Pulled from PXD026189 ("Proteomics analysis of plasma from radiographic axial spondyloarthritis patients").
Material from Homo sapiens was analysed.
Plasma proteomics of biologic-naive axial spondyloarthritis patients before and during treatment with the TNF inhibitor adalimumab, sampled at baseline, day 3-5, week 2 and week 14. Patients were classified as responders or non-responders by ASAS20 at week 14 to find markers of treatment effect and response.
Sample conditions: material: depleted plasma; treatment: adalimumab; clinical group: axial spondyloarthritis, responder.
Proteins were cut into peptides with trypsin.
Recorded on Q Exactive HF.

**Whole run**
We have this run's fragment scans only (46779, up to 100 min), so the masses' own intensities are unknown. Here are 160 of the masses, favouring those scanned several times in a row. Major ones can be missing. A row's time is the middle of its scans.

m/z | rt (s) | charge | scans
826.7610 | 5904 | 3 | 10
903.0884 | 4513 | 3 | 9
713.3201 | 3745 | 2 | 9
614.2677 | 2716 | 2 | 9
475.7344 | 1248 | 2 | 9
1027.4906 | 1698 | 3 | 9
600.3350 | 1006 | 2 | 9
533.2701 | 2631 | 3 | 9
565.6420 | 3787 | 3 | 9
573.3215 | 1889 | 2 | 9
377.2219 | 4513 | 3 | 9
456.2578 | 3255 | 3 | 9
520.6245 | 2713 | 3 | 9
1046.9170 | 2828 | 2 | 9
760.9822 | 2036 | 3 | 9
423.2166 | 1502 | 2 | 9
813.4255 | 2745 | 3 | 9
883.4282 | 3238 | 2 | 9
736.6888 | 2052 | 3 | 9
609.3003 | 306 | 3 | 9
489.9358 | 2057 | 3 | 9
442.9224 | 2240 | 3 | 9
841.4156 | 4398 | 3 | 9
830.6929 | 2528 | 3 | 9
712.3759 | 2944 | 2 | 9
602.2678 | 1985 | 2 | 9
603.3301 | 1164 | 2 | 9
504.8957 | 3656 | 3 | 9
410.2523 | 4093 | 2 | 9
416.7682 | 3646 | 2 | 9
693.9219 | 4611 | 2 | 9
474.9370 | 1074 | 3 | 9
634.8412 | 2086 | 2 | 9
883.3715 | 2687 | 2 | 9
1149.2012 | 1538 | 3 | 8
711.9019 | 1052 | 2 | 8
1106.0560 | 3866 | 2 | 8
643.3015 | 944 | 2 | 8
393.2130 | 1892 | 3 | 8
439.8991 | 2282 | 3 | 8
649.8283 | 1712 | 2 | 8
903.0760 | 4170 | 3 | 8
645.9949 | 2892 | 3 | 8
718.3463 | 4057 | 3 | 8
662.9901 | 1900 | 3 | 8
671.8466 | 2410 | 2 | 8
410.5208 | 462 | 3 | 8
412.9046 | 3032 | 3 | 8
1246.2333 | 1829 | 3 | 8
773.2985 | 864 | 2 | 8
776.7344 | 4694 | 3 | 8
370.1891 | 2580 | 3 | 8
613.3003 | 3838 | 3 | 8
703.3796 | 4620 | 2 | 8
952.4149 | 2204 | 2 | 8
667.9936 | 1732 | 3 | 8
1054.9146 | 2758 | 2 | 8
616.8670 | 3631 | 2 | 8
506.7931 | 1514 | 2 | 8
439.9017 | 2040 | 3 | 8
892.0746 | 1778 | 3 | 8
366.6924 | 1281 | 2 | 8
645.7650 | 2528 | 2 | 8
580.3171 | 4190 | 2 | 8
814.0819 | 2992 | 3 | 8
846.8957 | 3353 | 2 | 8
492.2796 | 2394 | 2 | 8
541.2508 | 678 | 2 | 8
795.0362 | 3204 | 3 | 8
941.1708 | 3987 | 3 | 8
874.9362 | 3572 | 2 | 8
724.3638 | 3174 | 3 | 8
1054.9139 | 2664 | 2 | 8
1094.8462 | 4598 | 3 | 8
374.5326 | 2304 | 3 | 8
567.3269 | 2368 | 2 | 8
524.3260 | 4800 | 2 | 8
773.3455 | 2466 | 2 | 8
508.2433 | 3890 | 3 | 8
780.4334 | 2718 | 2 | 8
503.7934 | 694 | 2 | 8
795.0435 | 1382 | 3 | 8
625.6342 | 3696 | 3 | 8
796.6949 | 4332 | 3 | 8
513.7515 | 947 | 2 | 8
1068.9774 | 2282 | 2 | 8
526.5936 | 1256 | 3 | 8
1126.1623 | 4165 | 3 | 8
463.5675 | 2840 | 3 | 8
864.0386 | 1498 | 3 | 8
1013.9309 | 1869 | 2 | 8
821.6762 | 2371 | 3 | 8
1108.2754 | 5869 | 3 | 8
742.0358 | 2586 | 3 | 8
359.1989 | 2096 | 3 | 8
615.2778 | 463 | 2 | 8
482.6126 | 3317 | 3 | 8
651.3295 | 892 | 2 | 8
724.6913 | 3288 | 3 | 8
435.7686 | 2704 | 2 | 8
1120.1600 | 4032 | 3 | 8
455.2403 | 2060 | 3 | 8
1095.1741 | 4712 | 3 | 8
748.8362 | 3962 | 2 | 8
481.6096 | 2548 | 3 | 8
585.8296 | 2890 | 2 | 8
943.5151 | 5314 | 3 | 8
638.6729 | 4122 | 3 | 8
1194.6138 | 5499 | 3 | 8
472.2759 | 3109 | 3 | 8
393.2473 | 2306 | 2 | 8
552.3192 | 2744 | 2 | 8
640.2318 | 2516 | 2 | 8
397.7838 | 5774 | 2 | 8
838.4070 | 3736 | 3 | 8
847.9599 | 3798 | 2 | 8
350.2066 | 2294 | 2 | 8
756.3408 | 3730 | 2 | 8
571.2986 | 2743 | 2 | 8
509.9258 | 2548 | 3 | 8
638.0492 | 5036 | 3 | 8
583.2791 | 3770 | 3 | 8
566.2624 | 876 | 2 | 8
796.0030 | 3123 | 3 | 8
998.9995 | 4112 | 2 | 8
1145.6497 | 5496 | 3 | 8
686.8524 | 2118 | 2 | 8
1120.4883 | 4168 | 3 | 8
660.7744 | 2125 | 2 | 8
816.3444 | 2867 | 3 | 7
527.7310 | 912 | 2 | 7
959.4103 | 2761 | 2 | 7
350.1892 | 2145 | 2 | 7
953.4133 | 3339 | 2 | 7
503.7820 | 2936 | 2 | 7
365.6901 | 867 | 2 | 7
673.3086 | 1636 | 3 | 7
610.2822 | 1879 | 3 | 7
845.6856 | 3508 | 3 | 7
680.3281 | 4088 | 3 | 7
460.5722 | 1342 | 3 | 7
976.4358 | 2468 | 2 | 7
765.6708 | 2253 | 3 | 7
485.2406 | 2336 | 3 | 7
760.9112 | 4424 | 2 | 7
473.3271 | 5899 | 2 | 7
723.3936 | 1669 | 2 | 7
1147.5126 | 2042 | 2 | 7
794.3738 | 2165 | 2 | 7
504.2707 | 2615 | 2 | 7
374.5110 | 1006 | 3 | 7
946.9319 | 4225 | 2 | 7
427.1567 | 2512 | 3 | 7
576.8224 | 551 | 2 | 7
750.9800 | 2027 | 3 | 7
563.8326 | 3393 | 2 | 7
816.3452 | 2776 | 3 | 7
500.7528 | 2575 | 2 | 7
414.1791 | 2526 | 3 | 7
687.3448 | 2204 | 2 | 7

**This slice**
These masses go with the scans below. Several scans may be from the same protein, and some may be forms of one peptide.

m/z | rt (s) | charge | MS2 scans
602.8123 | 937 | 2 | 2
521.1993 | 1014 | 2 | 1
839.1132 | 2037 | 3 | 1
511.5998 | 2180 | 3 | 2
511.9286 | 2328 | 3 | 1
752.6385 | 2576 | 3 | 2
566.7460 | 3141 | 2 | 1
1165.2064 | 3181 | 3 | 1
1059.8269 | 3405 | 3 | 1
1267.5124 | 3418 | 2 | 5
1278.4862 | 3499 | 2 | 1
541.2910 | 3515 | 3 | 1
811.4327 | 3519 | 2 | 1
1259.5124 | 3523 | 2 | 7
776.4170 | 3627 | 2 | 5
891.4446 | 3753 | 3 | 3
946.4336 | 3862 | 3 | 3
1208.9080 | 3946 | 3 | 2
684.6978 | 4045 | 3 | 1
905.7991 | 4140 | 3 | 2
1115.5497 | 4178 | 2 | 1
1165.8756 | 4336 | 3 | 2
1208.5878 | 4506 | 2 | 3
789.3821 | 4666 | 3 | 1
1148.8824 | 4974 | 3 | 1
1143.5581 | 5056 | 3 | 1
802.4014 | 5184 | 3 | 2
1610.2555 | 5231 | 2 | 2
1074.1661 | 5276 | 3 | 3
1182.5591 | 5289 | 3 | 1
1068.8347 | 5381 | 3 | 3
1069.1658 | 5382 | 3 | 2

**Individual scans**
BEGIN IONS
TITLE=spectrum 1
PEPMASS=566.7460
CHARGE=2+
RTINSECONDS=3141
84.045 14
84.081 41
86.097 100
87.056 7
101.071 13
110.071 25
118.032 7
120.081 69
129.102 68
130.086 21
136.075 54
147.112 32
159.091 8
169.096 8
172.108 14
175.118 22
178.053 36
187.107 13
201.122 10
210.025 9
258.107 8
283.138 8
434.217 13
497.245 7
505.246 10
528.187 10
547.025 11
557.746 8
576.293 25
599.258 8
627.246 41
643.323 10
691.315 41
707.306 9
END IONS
Candidates: no reliable match

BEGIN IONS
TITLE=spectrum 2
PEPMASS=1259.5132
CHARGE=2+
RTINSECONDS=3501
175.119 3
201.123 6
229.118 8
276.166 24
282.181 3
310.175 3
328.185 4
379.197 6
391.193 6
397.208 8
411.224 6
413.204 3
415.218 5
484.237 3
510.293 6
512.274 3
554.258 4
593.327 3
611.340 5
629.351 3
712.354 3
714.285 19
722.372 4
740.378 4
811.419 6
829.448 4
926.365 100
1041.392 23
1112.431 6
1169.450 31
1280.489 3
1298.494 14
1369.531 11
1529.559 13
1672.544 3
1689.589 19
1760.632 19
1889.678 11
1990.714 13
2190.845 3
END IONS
Candidates: {"EVVSLTEAC[+57.0215]C[+57.0215]AEGADPDC[+57.0215]YDTR": "99%"}
Marked peaks: 175.119 y1 | 201.123 a2 | 229.118 b2 | 276.166 y2 | 310.175 b3-H2O | 328.185 b3 | 391.193 y3 | 397.208 b4-H2O | 415.218 b4 | 510.293 b5-H2O | 554.258 y4 | 611.340 b6-H2O | 629.351 b6 | 714.285 y5 | 740.378 b7-H2O | 811.419 b8-H2O | 926.365 y7 | 1041.392 y8 | 1112.431 y9 | 1169.450 y10 | 1280.489 y11-H2O | 1298.494 y11 | 1369.531 y12 | 1529.559 y13 | 1689.589 y14 | 1760.632 y15 | 1889.678 y16 | 1990.714 y17 | 2190.845 y19

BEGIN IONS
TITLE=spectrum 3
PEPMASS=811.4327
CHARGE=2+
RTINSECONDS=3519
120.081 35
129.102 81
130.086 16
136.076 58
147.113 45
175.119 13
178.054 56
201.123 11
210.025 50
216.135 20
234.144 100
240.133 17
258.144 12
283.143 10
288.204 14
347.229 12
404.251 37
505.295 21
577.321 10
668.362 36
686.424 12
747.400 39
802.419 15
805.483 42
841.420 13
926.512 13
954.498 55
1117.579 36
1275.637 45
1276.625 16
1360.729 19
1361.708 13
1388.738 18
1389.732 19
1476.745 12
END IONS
Candidates: {"GRYSLTYIYTGLSK": "99%"}
Marked peaks: 129.102 y1-H2O | 130.086 y1-NH3 | 136.076 Imm-Y | 147.113 y1 | 201.123 internal SL | 216.135 y2-H2O | 234.144 y2 | 240.133 internal GLS-H2O | 258.144 internal GLS | 347.229 y3 | 404.251 y4 | 505.295 y5 | 668.362 y6 | 802.419 parent-H2O++ | 841.420 b7 | 926.512 a8 | 954.498 b8 | 1117.579 b9 | 1275.637 b11

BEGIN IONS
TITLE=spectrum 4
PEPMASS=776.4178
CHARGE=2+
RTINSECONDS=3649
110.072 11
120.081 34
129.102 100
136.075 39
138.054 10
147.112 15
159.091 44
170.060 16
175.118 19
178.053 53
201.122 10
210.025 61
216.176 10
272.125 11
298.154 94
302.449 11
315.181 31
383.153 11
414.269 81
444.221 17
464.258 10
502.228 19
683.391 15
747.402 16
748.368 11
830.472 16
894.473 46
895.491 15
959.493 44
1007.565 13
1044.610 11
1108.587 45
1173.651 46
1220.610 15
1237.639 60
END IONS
Candidates: {"WKETLFSVM[+15.9949]PGLK": "75%"}
Marked peaks: 120.081 Imm-F | 129.102 y1-H2O | 147.112 y1 | 159.091 Imm-W | 298.154 b2-NH3 | 315.181 b2 | 414.269 y4 | 444.221 b3 | 747.402 y7 | 830.472 y8-CH4SO | 894.473 y8 | 1007.565 y9 | 1044.610 y10-CH4SO | 1108.587 y10 | 1173.651 y11-CH4SO | 1220.610 y11-NH3 | 1237.639 y11

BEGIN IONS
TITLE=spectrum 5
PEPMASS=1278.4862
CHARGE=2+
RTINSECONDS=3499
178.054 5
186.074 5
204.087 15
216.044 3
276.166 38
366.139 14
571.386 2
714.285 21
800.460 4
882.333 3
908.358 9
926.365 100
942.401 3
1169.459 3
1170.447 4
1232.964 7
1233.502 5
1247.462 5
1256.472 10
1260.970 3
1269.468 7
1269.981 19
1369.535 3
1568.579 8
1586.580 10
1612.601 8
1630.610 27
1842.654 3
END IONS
Candidates: {"EVVSLTEAC[+57.0215]C[+57.0215]AEGADPDC[+57.0215]YDTR with a calcium ion in place of two protons (+37.947 Da); the site is not settled": "40%"}
Marked peaks: 276.166 y2 | 366.139 b3 | 714.285 y5 | 908.358 y7-H2O | 926.365 y7 | 1169.459 y10 | 1269.468 parent-H2O++ | 1269.981 parent-NH3++ | 1369.535 y12 | 1612.601 b15-H2O | 1630.610 b15 | 1842.654 b17

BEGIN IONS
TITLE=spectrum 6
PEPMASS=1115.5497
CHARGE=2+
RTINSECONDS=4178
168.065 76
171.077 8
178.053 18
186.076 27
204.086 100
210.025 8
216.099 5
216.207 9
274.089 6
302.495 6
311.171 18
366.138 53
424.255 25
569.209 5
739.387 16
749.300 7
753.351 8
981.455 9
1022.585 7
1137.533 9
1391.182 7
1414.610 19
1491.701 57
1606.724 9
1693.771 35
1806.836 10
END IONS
Candidates: {"PVNLLSDPEQGVEVTGQYER": "90%"}
Marked peaks: 311.171 b3 | 424.255 b4 | 739.387 b7 | 753.351 y6 | 981.455 y8 | 1137.533 y10 | 1491.701 y13 | 1606.724 y14 | 1693.771 y15 | 1806.836 y16

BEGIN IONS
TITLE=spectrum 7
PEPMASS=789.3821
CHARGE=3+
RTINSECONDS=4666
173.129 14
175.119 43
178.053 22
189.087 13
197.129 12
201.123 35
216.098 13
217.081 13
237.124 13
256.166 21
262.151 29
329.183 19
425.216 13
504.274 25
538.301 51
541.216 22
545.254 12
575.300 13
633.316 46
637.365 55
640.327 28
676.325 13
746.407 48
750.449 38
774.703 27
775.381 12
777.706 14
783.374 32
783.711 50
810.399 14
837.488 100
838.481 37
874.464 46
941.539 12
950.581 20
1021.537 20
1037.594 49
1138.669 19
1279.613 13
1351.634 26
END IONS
Candidates: {"EFSHLGKEDFTSLSLVLYSR and a calcium ion in place of two protons (+37.947 Da), position not fixed by the fragments": "90%"}
Marked peaks: 173.129 internal SL-CO | 175.119 y1 | 189.087 internal TS | 201.123 internal SL | 262.151 y2 | 425.216 y3 | 538.301 y4 | 541.216 b9++ | 637.365 y5 | 750.449 y6 | 783.374 parent-H2O+++ | 783.711 parent-NH3+++ | 837.488 y7 | 950.581 y8 | 1037.594 y9 | 1138.669 y10

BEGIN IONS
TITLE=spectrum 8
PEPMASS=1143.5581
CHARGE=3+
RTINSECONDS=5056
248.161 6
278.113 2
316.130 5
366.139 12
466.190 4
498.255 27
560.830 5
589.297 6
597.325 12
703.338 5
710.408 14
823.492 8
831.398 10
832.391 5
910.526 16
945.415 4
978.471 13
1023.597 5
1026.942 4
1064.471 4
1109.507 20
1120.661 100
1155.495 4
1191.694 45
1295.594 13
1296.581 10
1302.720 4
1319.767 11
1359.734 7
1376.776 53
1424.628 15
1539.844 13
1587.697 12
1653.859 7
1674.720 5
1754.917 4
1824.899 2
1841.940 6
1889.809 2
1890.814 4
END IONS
Candidates: {"PKEYANQFMWEYSTNYGQAPLSLLVSYTK": "99%"}
Marked peaks: 248.161 y2 | 278.113 internal NY | 316.130 internal WE | 466.190 internal YSTN | 498.255 y4 | 560.830 y10++ | 589.297 b5 | 597.325 y5 | 703.338 b6 | 710.408 y6 | 823.492 y7 | 831.398 b7 | 910.526 y8 | 945.415 b15++ | 978.471 b8 | 1023.597 y9 | 1026.942 b16++ | 1109.507 b9 | 1120.661 y10 | 1191.694 y11 | 1295.594 b10 | 1302.720 y12-NH3 | 1319.767 y12 | 1359.734 y13-NH3 | 1376.776 y13 | 1424.628 b11 | 1539.844 y14 | 1587.697 b12 | 1653.859 y15 | 1674.720 b13 | 1754.917 y16 | 1841.940 y17 | 1889.809 b15 | 1890.814 b15 13C

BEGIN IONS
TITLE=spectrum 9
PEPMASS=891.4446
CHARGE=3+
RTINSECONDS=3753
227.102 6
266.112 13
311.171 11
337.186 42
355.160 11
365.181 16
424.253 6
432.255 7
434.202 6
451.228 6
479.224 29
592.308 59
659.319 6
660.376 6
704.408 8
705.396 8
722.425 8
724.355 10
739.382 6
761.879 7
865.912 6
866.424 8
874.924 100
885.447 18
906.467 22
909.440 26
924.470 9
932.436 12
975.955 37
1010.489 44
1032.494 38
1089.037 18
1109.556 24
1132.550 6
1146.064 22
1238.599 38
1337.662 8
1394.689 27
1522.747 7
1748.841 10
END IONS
Candidates: {"QGPVNLLSDPEQGVEVTGQYEREK": "99%"}
Marked peaks: 227.102 internal PE | 266.112 b3-NH3 | 311.171 internal PVN | 355.160 internal PEQ | 365.181 b4-NH3 | 424.253 internal PVNL | 432.255 y3 | 479.224 b5-NH3 | 592.308 b6-NH3 | 704.408 b7-H2O | 705.396 b7-NH3 | 722.425 b7 | 724.355 y5 | 761.879 y13++ | 865.912 y15-H2O++ | 874.924 y15++ | 906.467 b9-H2O | 909.440 y7 | 924.470 b9 | 932.436 y16++ | 975.955 y17++ | 1010.489 y8 | 1032.494 y18++ | 1089.037 y19++ | 1109.556 y9 | 1146.064 y20++ | 1238.599 y10 | 1337.662 y11 | 1394.689 y12 | 1522.747 y13 | 1748.841 y15

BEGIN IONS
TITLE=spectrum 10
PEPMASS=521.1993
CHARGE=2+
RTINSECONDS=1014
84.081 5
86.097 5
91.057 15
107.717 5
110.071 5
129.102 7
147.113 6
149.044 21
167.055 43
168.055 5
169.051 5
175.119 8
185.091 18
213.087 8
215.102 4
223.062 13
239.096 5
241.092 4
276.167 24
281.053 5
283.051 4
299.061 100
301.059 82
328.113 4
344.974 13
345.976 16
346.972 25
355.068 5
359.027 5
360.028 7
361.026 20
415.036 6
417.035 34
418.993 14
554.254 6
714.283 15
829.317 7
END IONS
Relative to scan 2, the neutral mass is about 1476.63 Da lighter. Shared peaks include scan 2's y1, y2, y4 and y5.
Candidates: {"DPDC[+57.0215]YDTR": "99%"}
Marked peaks: 175.119 y1 | 185.091 a2 | 213.087 b2 | 276.167 y2 | 328.113 b3 | 554.254 y4 | 714.283 y5 | 829.317 y6

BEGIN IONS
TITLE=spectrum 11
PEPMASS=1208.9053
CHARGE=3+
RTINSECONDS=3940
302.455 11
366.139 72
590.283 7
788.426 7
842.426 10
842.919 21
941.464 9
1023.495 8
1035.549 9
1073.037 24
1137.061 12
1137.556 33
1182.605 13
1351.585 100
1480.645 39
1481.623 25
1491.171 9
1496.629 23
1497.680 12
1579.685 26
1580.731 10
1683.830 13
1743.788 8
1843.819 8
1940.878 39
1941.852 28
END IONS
Candidates: {"KLC[+57.0215]MAALKHQ[+0.9840]PQEFPTYVEPTNDEIC[+57.0215]EAFR selected as M+1": "75%", "KLC[+57.0215]MAALKHQ[+0.9840]PQ[+0.9840]EFPTYVEPTNDEIC[+57.0215]EAFR": "5%", "KLC[+57.0215]MAALKHQPQ[+0.9840]EFPTYVEPTNDEIC[+57.0215]EAFR selected as M+1": "5%"}
Deamidation and a 13C precursor both add about 1 Da.
Marked peaks under the best match: 590.283 internal PTYVE | 788.426 b7 | 842.426 b14++ | 941.464 b16++ | 1035.549 b9-H2O | 1137.061 b19++ | 1137.556 b19++ 13C | 1182.605 b10 | 1351.585 y11 | 1480.645 y12 | 1579.685 y13 | 1683.830 b14 | 1843.819 y15 | 1940.878 y16

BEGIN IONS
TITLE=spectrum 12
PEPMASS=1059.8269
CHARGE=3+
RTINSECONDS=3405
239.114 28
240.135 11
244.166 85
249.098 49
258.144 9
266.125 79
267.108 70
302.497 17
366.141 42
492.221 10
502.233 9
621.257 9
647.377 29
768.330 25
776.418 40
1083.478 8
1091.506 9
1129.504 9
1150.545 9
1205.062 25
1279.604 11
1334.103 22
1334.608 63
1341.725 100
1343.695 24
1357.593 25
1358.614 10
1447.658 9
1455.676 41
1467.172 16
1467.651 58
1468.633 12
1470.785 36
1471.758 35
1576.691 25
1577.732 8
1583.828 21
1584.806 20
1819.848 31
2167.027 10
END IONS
Candidates: {"HQPQ[+0.9840]EFPTYVEPTNDEIC[+57.0215]EAFRKDPK selected as M+1": "90%"}
Marked peaks: 244.166 y2 | 249.098 b2-NH3 | 266.125 b2 | 492.221 b4 | 621.257 b5 | 768.330 b6 | 1129.504 b9 | 1150.545 y9 | 1205.062 y20++ | 1334.103 y22-H2O++ | 1334.608 y22-NH3++ | 1357.593 b11 | 1447.658 y24-NH3++ | 1467.172 b24++ | 1819.848 y15

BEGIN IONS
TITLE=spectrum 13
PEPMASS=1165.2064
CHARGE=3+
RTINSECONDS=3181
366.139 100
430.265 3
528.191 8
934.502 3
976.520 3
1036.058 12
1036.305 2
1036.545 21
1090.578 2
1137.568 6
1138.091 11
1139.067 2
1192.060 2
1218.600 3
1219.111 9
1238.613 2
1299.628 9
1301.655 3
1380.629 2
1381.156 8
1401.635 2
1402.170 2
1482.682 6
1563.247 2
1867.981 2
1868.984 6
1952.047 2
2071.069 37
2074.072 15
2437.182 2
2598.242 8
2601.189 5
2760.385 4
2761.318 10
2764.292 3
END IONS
Candidates: {"DQMC[+57.0215]PVVSFVSVPEKENSSDENINSLNSHTK selected as M+2": "35%"}
Marked peaks: 1238.613 y11-H2O | 1381.156 y25++ | 2761.318 y25

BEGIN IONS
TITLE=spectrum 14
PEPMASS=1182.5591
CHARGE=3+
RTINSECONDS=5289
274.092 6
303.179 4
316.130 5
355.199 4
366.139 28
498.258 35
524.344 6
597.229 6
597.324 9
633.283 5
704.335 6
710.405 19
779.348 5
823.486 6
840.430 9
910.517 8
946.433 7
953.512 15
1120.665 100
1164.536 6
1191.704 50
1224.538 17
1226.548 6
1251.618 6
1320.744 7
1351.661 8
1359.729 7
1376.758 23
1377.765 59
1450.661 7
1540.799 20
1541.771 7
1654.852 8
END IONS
Candidates: {"DPKEYANQFMWEYSTNYGQ[+0.9840]APLSLLVSYTK selected as M+1": "85%"}
Marked peaks: 316.130 internal WE | 355.199 internal PKE | 498.258 y4 | 524.344 internal PLSLL | 597.324 y5 | 633.283 b5 | 704.335 b6 | 710.405 y6 | 823.486 y7 | 910.517 y8 | 946.433 b8 | 1120.665 y10 | 1191.704 y11 | 1224.538 b10 | 1320.744 y12 | 1359.729 y13-H2O | 1377.765 y13 | 1540.799 y14 | 1654.852 y15

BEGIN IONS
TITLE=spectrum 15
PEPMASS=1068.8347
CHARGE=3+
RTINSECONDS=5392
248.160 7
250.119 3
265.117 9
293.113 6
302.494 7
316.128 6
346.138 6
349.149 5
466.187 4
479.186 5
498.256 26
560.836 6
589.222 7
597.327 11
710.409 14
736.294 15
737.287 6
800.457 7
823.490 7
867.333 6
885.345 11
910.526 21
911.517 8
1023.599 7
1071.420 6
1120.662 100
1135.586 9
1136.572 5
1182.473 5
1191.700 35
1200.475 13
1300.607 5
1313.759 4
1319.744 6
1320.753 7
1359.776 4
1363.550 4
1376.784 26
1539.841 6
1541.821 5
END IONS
Relative to scan 8, this peptide measures about 224.17 Da lighter. Shared peaks include scan 8's y8, y9, y10, y10++, y11, y12, y13 and y14. Moved by the same mass: that scan's b9 to 885.345 (b7 here), b10 to 1071.420 (b8 here), b11 to 1200.475 (b9 here), b12 to 1363.550 (b10 here).
Candidates: {"EYAN[+0.9840]QFMWEYSTNYGQAPLSLLVSYTK": "75%", "EYANQ[+0.9840]FMWEYSTNYGQAPLSLLVSYTK": "25%"}
Too few site-determining ions to place the modification firmly.
Marked peaks under the best match: 248.160 y2 | 265.117 a2 | 293.113 b2 | 316.128 internal WE | 346.138 b3-H2O | 349.149 internal YGQ | 479.186 b4 | 498.256 y4 | 560.836 y10++ | 589.222 b5-H2O | 597.327 y5 | 710.409 y6 | 736.294 b6-H2O | 737.287 b6-NH3 | 823.490 y7 | 867.333 b7-H2O | 885.345 b7 | 910.526 y8 | 1023.599 y9 | 1071.420 b8 | 1120.662 y10 | 1182.473 b9-H2O | 1191.700 y11 | 1200.475 b9 | 1319.744 y12 | 1320.753 y12 13C | 1363.550 b10 | 1376.784 y13 | 1539.841 y14

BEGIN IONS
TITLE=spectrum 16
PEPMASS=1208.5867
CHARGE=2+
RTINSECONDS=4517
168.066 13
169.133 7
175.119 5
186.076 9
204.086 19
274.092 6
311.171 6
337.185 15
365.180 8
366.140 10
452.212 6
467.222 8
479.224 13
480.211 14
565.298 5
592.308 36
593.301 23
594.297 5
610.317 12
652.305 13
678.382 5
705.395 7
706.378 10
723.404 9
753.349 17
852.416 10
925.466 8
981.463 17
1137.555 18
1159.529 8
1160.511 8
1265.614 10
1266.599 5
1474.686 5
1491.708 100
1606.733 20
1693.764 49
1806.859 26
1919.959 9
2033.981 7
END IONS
Against scan 6, the neutral mass is about 186.07 Da heavier. The peaks in common include scan 6's y6, y8, y10, y13, y14, y15 and y16. Moved by the same mass: that scan's b4 to 610.317 (b6 here), b7 to 925.466 (b9 here).
Candidates: {"Q[+0.9840]GPVNLLSDPEQGVEVTGQYER": "80%", "QGPVN[+0.9840]LLSDPEQGVEVTGQYER": "5%"}
Too few site-determining ions to place the modification firmly.
Marked peaks under the best match: 175.119 y1 | 311.171 internal PVN | 365.180 b4-H2O | 467.222 y3 | 479.224 b5-H2O | 480.211 b5-NH3 | 592.308 b6-H2O | 610.317 b6 | 652.305 y5 | 705.395 b7-H2O | 706.378 b7-NH3 | 723.404 b7 | 753.349 y6 | 852.416 y7 | 925.466 b9 | 981.463 y8 | 1137.555 y10 | 1265.614 y11 | 1474.686 y13-NH3 | 1491.708 y13 | 1606.733 y14 | 1693.764 y15 | 1806.859 y16 | 2033.981 y18

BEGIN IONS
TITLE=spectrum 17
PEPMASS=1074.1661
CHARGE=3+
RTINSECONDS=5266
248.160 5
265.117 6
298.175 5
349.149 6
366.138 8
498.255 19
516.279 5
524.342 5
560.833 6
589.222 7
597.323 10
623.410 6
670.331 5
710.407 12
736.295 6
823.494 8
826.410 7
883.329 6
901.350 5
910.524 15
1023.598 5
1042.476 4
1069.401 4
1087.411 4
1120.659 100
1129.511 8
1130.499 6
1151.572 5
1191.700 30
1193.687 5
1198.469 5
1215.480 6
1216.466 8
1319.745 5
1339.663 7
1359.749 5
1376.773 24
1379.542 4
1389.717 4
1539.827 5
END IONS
Against scan 8, this peptide measures about 208.18 Da lighter. Recurring here: scan 8's y8, y9, y10, y10++, y11, y12, y13 and y14. Shifted by that mass: scan 8's b9 to 901.350 (b7 here), b10 to 1087.411 (b8 here), b11 to 1216.466 (b9 here), b12 to 1379.542 (b10 here).
Candidates: {"EYANQ[+0.9840]FM[+15.9949]WEYSTNYGQAPLSLLVSYTK": "50%", "EYAN[+0.9840]QFM[+15.9949]WEYSTNYGQAPLSLLVSYTK": "40%"}
Too few site-determining ions to place the modification firmly.
Marked peaks under the best match: 248.160 y2 | 265.117 a2 | 298.175 internal PLS | 349.149 internal YAN | 498.255 y4 | 524.342 internal PLSLL | 560.833 y10++ | 589.222 b5-H2O | 597.323 y5 | 623.410 internal PLSLLV | 710.407 y6 | 736.295 b6-H2O | 823.494 y7 | 883.329 b7-H2O | 901.350 b7 | 910.524 y8 | 1023.598 y9 | 1069.401 b8-H2O | 1087.411 b8 | 1120.659 y10 | 1151.572 y20-H2O++ | 1191.700 y11 | 1198.469 b9-H2O | 1216.466 b9 | 1319.745 y12 | 1359.749 y13-NH3 | 1376.773 y13 | 1379.542 b10 | 1539.827 y14

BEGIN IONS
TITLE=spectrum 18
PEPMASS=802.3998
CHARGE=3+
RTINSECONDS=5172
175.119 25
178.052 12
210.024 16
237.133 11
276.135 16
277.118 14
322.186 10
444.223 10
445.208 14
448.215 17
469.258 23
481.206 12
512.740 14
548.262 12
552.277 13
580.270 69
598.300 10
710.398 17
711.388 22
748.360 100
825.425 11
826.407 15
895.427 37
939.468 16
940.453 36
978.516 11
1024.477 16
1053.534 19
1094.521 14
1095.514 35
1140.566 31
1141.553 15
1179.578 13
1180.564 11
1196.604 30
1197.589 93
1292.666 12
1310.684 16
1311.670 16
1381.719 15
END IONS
Candidates: {"HVEDVPAFQ[+0.9840]ALGSLNDLQ[+0.9840]FFR": "95%", "HVEDVPAFQ[+0.9840]ALGSLN[+0.9840]DLQFFR": "5%"}
Too few site-determining ions to place the modification firmly.
Marked peaks under the best match: 175.119 y1 | 237.133 b2 | 277.118 internal FQ[+0.9840] | 322.186 y2 | 445.208 internal PAFQ[+0.9840] | 448.215 b8++ | 469.258 y3 | 481.206 b4 | 512.740 b9++ | 548.262 b10++ | 552.277 a5 | 580.270 b5 | 598.300 y4 | 711.388 y5 | 748.360 b7 | 826.407 y6 | 895.427 b8 | 940.453 y7 | 1024.477 b9 | 1053.534 y8 | 1095.514 b10 | 1140.566 y9 | 1179.578 y10-H2O | 1180.564 y10-NH3 | 1197.589 y10 | 1292.666 y11-H2O | 1310.684 y11 | 1381.719 y12

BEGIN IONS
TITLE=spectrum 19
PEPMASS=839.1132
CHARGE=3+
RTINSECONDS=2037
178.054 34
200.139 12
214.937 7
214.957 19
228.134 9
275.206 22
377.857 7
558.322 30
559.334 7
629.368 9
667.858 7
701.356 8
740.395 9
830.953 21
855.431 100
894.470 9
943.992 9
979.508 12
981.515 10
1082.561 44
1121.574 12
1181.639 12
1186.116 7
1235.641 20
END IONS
Candidates: {"NILDRQDPPSVVVTSHQAPGEKK": "99%"}
Marked peaks: 200.139 a2 | 228.134 b2 | 275.206 y2 | 558.322 y5 | 629.368 y6 | 667.858 b12++ | 740.395 b6 | 830.953 y16++ | 855.431 b7 | 894.470 y8 | 943.992 b17++ | 979.508 b18++ | 981.515 y9 | 1082.561 y10 | 1181.639 y11 | 1235.641 b11

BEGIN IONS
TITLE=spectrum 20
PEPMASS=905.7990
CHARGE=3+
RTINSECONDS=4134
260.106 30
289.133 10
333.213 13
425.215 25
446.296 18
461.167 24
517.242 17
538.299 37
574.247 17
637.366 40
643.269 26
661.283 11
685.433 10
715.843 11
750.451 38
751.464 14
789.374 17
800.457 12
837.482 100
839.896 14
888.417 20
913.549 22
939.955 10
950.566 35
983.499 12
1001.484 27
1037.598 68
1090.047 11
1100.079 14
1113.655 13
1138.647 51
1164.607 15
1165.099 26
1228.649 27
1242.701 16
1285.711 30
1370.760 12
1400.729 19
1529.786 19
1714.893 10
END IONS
Compared with scan 7, the neutral mass is about 349.25 Da heavier. The peaks in common include scan 7's y3, y4, y5, y6, y7, y8, y9 and y10. Moved by the same mass, divided by the ion's charge: that scan's b9++ to 715.843 (b12++ here).
Candidates: {"VC[+57.0215]KEFSHLGKEDFTSLSLVLYSR": "99%"}
Marked peaks: 260.106 b2 | 289.133 internal C[+57.0215]K | 425.215 y3 | 517.242 b4 | 538.299 y4 | 637.366 y5 | 715.843 b12++ | 750.451 y6 | 789.374 b13++ | 837.482 y7 | 839.896 b14++ | 939.955 b16++ | 950.566 y8 | 1001.484 b8 | 1037.598 y9 | 1100.079 y19++ | 1138.647 y10 | 1164.607 y20++ | 1165.099 y20++ 13C | 1228.649 y21++ | 1285.711 y11 | 1400.729 y12 | 1529.786 y13 | 1714.893 y15
Apparently also in the isolation window: SPEQQETVLDGNLIIR [z=2] - 685.433 y6 | 800.457 y7 | 913.549 y8 | 1113.655 y10 | 1242.701 y11 | 1370.760 y12

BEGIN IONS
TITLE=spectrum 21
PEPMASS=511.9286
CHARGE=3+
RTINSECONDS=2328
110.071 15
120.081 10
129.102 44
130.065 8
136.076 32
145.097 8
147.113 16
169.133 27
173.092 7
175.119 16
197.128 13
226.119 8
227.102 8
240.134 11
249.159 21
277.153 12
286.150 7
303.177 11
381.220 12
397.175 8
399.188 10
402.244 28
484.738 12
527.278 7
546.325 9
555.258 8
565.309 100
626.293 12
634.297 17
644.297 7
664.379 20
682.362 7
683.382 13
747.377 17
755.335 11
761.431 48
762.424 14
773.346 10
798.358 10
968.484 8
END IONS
Candidates: {"Q[+0.9840]KWEAEPVYVQR": "95%"}
Marked peaks: 136.076 Imm-Y | 169.133 internal PV-CO | 175.119 y1 | 197.128 internal PV | 227.102 internal EP | 240.134 b2-H2O | 286.150 y2-NH3 | 303.177 y2 | 381.220 y6++ | 402.244 y3 | 555.258 b4-H2O | 565.309 y4 | 626.293 b5-H2O | 644.297 b5 | 664.379 y5 | 755.335 b6-H2O | 761.431 y6 | 773.346 b6

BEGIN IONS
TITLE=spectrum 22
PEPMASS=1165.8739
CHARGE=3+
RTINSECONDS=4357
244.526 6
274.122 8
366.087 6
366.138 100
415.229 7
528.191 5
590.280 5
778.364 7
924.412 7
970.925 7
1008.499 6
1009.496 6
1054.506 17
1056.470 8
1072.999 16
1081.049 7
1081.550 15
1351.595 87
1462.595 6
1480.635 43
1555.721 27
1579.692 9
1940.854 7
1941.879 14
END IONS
Candidates: {"LC[+57.0215]MAALKHQ[+0.9840]PQEFPTYVEPTNDEIC[+57.0215]EAFR": "80%"}
Marked peaks: 274.122 b2 | 590.280 internal PTYVE | 778.364 b13++ | 924.412 y7 | 970.925 y16++ | 1008.499 b17++ | 1054.506 b9 | 1072.999 b18++ | 1351.595 y11 | 1462.595 y12-H2O | 1480.635 y12 | 1555.721 b13 | 1579.692 y13 | 1940.854 y16

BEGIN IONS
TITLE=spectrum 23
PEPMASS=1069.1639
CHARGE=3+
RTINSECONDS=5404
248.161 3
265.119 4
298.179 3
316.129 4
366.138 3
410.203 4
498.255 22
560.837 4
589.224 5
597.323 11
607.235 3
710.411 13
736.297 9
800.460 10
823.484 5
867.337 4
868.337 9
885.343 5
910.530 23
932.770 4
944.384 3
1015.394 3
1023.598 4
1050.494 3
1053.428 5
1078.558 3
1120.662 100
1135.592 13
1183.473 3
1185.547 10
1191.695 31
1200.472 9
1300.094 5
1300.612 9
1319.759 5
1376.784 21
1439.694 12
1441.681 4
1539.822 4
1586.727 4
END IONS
Candidates: {"EYANQ[+0.9840]FMWEYSTN[+0.9840]YGQAPLSLLVSYTK": "45%", "EYAN[+0.9840]QFMWEYSTN[+0.9840]YGQAPLSLLVSYTK": "30%", "EYAN[+0.9840]QFMWEYSTNYGQAPLSLLVSYTK selected as M+1": "25%"}
Marked peaks under the best match: 248.161 y2 | 265.119 a2 | 316.129 internal WE | 498.255 y4 | 560.837 y10++ | 589.224 b5-H2O | 597.323 y5 | 607.235 b5 | 710.411 y6 | 736.297 b6-H2O | 823.484 y7 | 867.337 b7-H2O | 885.343 b7 | 910.530 y8 | 1023.598 y9 | 1053.428 b8-H2O | 1120.662 y10 | 1191.695 y11 | 1200.472 b9 | 1319.759 y12 | 1376.784 y13 | 1539.822 y14

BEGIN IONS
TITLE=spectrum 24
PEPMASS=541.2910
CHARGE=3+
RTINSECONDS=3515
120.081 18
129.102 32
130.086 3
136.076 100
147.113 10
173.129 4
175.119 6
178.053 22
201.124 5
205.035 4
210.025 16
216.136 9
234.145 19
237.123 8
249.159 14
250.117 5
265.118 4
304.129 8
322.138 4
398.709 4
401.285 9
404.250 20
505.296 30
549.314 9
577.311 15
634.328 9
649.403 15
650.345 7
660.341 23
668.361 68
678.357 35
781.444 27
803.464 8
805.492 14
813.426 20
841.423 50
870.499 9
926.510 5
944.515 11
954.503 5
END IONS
Same neutral mass as scan 3, in a different charge state and at about the same time. Shared peaks include that scan's b7, b8, y1, y2, y4, y5 and y6.
Candidates: {"GRYSLTYIYTGLSK": "99%"}
Marked peaks: 129.102 y1-H2O | 130.086 y1-NH3 | 136.076 Imm-Y | 147.113 y1 | 173.129 internal SL-CO | 201.124 internal SL | 216.136 y2-H2O | 234.145 y2 | 237.123 internal TY-CO | 265.118 internal TY | 304.129 internal YTG-H2O | 322.138 internal YTG | 404.250 y4 | 505.296 y5 | 549.314 a5 | 577.311 b5 | 650.345 y6-H2O | 660.341 b6-H2O | 668.361 y6 | 678.357 b6 | 781.444 y7 | 813.426 a7 | 841.423 b7 | 926.510 a8 | 944.515 y8 | 954.503 b8

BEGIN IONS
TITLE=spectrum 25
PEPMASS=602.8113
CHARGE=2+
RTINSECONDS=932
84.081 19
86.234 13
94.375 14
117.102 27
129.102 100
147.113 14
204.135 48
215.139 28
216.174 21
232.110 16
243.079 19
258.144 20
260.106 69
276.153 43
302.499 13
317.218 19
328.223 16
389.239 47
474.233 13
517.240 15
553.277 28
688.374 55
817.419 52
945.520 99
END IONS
Candidates: {"VC[+57.0215]KEFSHLGK": "99%"}
Marked peaks: 84.081 Imm-K-NH3 | 129.102 y1-H2O | 147.113 y1 | 204.135 y2 | 232.110 a2 | 258.144 internal KE | 260.106 b2 | 317.218 y3 | 517.240 b4 | 553.277 y9++ | 688.374 y6 | 817.419 y7 | 945.520 y8

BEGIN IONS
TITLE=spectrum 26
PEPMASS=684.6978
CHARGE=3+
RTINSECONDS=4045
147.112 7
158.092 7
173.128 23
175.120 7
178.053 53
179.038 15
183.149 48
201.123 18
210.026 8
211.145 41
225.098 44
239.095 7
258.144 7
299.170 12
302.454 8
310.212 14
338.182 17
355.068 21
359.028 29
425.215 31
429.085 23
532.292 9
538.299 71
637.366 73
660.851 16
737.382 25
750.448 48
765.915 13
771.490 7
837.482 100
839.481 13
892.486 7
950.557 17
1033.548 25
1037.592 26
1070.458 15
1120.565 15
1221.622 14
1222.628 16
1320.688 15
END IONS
Relative to scan 20, this peptide measures about 663.30 Da lighter. Shared peaks include scan 20's y3, y4, y5, y6, y7, y8 and y9. Moved by the same mass: that scan's b8 to 338.182 (b3 here).
Candidates: {"SHLGKEDFTSLSLVLYSR": "99%"}
Marked peaks: 158.092 y1-NH3 | 173.128 internal SL-CO | 175.120 y1 | 201.123 internal SL | 225.098 b2 | 258.144 internal KE | 338.182 b3 | 425.215 y3 | 538.299 y4 | 637.366 y5 | 750.448 y6 | 837.482 y7 | 950.557 y8 | 1037.592 y9

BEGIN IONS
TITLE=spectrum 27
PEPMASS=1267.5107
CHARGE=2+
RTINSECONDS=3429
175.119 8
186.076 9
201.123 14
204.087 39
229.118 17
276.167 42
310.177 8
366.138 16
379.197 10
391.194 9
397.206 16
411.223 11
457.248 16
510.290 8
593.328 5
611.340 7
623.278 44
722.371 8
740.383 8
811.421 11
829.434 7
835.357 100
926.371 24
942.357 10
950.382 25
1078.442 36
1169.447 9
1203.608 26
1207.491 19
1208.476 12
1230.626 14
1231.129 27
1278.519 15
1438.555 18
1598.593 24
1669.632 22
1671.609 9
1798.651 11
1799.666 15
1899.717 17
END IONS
Candidates: unidentified

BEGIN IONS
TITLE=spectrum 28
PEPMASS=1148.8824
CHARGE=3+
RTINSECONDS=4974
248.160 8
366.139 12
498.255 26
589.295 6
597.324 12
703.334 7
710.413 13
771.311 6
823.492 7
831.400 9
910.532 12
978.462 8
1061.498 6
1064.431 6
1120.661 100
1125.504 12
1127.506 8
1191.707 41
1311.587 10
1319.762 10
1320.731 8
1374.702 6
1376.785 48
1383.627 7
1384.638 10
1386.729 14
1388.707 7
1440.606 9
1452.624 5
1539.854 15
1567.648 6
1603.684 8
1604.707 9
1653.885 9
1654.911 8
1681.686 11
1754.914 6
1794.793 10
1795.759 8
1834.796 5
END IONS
Compared with scan 8, the neutral mass is about 15.97 Da heavier. Recurring here: that scan's y8, y10, y11, y12, y13, y14, y15 and y16. Moved by the same mass: scan 8's b9 to 1125.504, b10 to 1311.587, b11 to 1440.606, b12 to 1603.684.
Candidates: {"PKEYANQFM[+15.9949]WEYSTNYGQAPLSLLVSYTK": "95%"}
Marked peaks: 248.160 y2 | 498.255 y4 | 589.295 b5 | 597.324 y5 | 703.334 b6 | 710.413 y6 | 823.492 y7 | 831.400 b7 | 910.532 y8 | 978.462 b8 | 1061.498 b9-CH4SO | 1120.661 y10 | 1125.504 b9 | 1191.707 y11 | 1311.587 b10 | 1319.762 y12 | 1376.785 y13 | 1440.606 b11 | 1539.854 y14 | 1603.684 b12 | 1653.885 y15 | 1754.914 y16

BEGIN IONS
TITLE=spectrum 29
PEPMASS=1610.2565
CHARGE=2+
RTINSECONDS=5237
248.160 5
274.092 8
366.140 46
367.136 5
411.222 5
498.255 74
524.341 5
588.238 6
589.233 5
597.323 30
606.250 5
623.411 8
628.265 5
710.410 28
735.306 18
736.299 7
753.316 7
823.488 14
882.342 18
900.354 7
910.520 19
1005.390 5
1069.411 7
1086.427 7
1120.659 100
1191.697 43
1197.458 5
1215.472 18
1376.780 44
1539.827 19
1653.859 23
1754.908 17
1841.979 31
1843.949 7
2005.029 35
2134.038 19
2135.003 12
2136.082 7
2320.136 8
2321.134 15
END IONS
Relative to scan 28, this peptide measures about 225.13 Da lighter. Shared peaks include that scan's y7, y8, y10, y11, y13, y14, y15 and y16. Moved by the same mass: that scan's b11 to 1215.472 (b9 here).
Candidates: {"EYANQFM[+15.9949]WEYSTNYGQAPLSLLVSYTK": "99%"}
Marked peaks: 248.160 y2 | 411.222 y3 | 498.255 y4 | 524.341 internal PLSLL | 588.238 b5-H2O | 589.233 b5-NH3 | 597.323 y5 | 606.250 b5 | 623.411 internal PLSLLV | 710.410 y6 | 735.306 b6-H2O | 736.299 b6-NH3 | 753.316 b6 | 823.488 y7 | 882.342 b7-H2O | 900.354 b7 | 910.520 y8 | 1069.411 b8-NH3 | 1086.427 b8 | 1120.659 y10 | 1191.697 y11 | 1197.458 b9-H2O | 1215.472 b9 | 1376.780 y13 | 1539.827 y14 | 1653.859 y15 | 1754.908 y16 | 1841.979 y17 | 2005.029 y18 | 2134.038 y19 | 2320.136 y20 | 2321.134 y20 13C

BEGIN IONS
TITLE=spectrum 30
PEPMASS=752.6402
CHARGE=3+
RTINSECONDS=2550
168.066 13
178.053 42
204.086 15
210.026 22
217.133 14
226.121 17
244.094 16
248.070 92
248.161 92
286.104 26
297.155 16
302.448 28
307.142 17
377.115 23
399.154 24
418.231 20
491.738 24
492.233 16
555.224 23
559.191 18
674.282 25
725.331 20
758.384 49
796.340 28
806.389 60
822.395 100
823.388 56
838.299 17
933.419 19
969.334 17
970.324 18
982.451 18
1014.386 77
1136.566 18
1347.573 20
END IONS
Candidates: {"SC[+57.0215]ESNSPFPVHPGTAEC[+57.0215]C[+47.9847]TK": "40%"}
Marked peaks: 248.070 b2 | 248.161 y2 | 377.115 b3 | 399.154 y3 | 559.191 y4 | 674.282 y12++ | 796.340 y14++ | 1014.386 y9 | 1347.573 y12

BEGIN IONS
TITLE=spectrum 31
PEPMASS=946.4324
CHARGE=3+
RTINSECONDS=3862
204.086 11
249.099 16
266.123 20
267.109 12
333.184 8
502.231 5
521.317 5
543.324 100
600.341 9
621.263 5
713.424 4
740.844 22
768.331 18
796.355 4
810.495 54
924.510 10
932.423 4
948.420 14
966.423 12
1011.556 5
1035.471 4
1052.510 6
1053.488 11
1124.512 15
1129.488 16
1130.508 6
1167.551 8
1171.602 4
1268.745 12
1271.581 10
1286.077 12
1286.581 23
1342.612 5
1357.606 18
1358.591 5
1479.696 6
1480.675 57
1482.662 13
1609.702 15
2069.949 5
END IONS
Candidates: {"HQPQ[+0.9840]EFPTYVEPTN[+0.9840]DEIC[+57.0215]EAFRK": "75%", "HQ[+0.9840]PQEFPTYVEPTN[+0.9840]DEIC[+57.0215]EAFRK": "10%"}
Too few site-determining ions to place the modification firmly.
Marked peaks under the best match: 249.099 b2-NH3 | 266.123 b2 | 521.317 y4 | 621.263 b5 | 740.844 y12++ | 768.331 b6 | 796.355 y13-H2O++ | 948.420 b8-H2O | 966.423 b8 | 1035.471 y17++ | 1052.510 y8 | 1129.488 b9 | 1167.551 y9 | 1286.581 y21++ | 1357.606 b11 | 1480.675 y12 | 1609.702 y13 | 2069.949 y17

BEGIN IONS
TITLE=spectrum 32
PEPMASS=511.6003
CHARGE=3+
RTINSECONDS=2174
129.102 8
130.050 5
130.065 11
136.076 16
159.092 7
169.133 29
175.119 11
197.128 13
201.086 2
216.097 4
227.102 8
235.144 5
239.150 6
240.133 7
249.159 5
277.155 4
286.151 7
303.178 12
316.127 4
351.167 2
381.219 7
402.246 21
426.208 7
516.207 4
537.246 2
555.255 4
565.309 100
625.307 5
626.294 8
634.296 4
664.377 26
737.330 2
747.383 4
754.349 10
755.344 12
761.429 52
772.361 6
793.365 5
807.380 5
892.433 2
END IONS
Against scan 21, this peptide measures about 0.98 Da lighter. Recurring here: scan 21's y1, y2, y3, y4, y5, y6 and y6++. Moved by the same mass: scan 21's b6 to 772.361.
Candidates: {"QKWEAEPVYVQR": "99%"}
Marked peaks: 136.076 Imm-Y | 159.092 Imm-W | 169.133 internal PV-CO | 175.119 y1 | 197.128 internal PV | 201.086 internal EA | 227.102 internal EP | 239.150 b2-H2O | 240.133 b2-NH3 | 286.151 y2-NH3 | 303.178 y2 | 316.127 internal WE | 381.219 y6++ | 402.246 y3 | 516.207 internal WEAE | 555.255 b4-NH3 | 565.309 y4 | 625.307 b5-H2O | 626.294 b5-NH3 | 664.377 y5 | 754.349 b6-H2O | 761.429 y6 | 772.361 b6

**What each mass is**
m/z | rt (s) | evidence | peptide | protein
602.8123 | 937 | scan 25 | VC[+57.0215]KEFSHLGK | GC
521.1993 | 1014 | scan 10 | DPDC[+57.0215]YDTR | GC
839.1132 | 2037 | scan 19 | NILDRQDPPSVVVTSHQAPGEKK | AZGP1
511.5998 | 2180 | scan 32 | QKWEAEPVYVQR | AZGP1
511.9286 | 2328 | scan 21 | Q[+0.9840]KWEAEPVYVQR | AZGP1
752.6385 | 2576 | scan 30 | SC[+57.0215]ESNSPFPVHPGTAEC[+57.0215]C[+47.9847]TK (only a guess) | GC, if the peptide is right
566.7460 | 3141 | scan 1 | unknown | -
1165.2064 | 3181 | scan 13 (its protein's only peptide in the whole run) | DQMC[+57.0215]PVVSFVSVPEKENSSDENINSLNSHTK selected as M+2 (only a guess) | MOV10L1, if the peptide is right (rests on one peptide)
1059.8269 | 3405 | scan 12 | HQPQ[+0.9840]EFPTYVEPTNDEIC[+57.0215]EAFRKDPK selected as M+1 | GC
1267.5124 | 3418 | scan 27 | unknown | -
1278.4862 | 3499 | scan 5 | EVVSLTEAC[+57.0215]C[+57.0215]AEGADPDC[+57.0215]YDTR plus a calcium ion in place of two protons (+37.947 Da), site not determined (only a guess) | GC, if the peptide is right
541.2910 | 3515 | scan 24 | GRYSLTYIYTGLSK | AZGP1
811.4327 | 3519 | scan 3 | GRYSLTYIYTGLSK | AZGP1
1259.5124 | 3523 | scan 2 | EVVSLTEAC[+57.0215]C[+57.0215]AEGADPDC[+57.0215]YDTR | GC
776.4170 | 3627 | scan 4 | WKETLFSVM[+15.9949]PGLK (uncertain) | ITIH4, if the peptide is right
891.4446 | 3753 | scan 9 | QGPVNLLSDPEQGVEVTGQYEREK | ITIH4
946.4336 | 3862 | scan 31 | HQPQ[+0.9840]EFPTYVEPTN[+0.9840]DEIC[+57.0215]EAFRK (site uncertain) | GC
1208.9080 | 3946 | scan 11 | KLC[+57.0215]MAALKHQ[+0.9840]PQEFPTYVEPTNDEIC[+57.0215]EAFR selected as M+1 (uncertain) | GC
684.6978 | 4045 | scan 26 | SHLGKEDFTSLSLVLYSR | GC
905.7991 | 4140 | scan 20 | VC[+57.0215]KEFSHLGKEDFTSLSLVLYSR | GC
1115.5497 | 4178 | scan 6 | PVNLLSDPEQGVEVTGQYER | ITIH4
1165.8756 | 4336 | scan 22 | LC[+57.0215]MAALKHQ[+0.9840]PQEFPTYVEPTNDEIC[+57.0215]EAFR (uncertain) | GC, if the peptide is right
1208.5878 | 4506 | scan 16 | Q[+0.9840]GPVNLLSDPEQGVEVTGQYER (site uncertain) | ITIH4
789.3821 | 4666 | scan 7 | EFSHLGKEDFTSLSLVLYSR plus a calcium ion in place of two protons (+37.947 Da), site not determined | GC
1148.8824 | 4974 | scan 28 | PKEYANQFM[+15.9949]WEYSTNYGQAPLSLLVSYTK | GC
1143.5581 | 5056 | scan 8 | PKEYANQFMWEYSTNYGQAPLSLLVSYTK | GC
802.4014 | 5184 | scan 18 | HVEDVPAFQ[+0.9840]ALGSLNDLQ[+0.9840]FFR (site uncertain) | AZGP1
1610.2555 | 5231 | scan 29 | EYANQFM[+15.9949]WEYSTNYGQAPLSLLVSYTK | GC
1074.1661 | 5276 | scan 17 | EYANQ[+0.9840]FM[+15.9949]WEYSTNYGQAPLSLLVSYTK (site uncertain) | GC
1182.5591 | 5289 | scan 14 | DPKEYANQFMWEYSTNYGQ[+0.9840]APLSLLVSYTK selected as M+1 | GC
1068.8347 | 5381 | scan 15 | EYAN[+0.9840]QFMWEYSTNYGQAPLSLLVSYTK (site uncertain) | GC
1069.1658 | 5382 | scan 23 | EYANQ[+0.9840]FMWEYSTN[+0.9840]YGQAPLSLLVSYTK (modification uncertain) | GC

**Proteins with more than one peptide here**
- Scans 2, 7, 8, 10, 11, 12, 14, 15, 17, 20, 23, 25, 26, 28, 29 and 31: 12 peptides of Vitamin D-binding protein (GC, P02774). These scans cover residues 28-50, 66-87 and 120-180 of its 474 residues. Scans 5, 22 and 30 may belong here too.
- Scans 3, 18, 19, 21, 24 and 32: 4 peptides of Zinc-alpha-2-glycoprotein (AZGP1, P25311). These scans cover residues 26-60, 166-177 and 199-221 of its 298 residues.
- Scans 6, 9 and 16: 3 peptides of Inter-alpha-trypsin inhibitor heavy chain H4 (ITIH4, Q14624). These scans cover residues 754-777 of its 930 residues. Scan 4 may belong here too.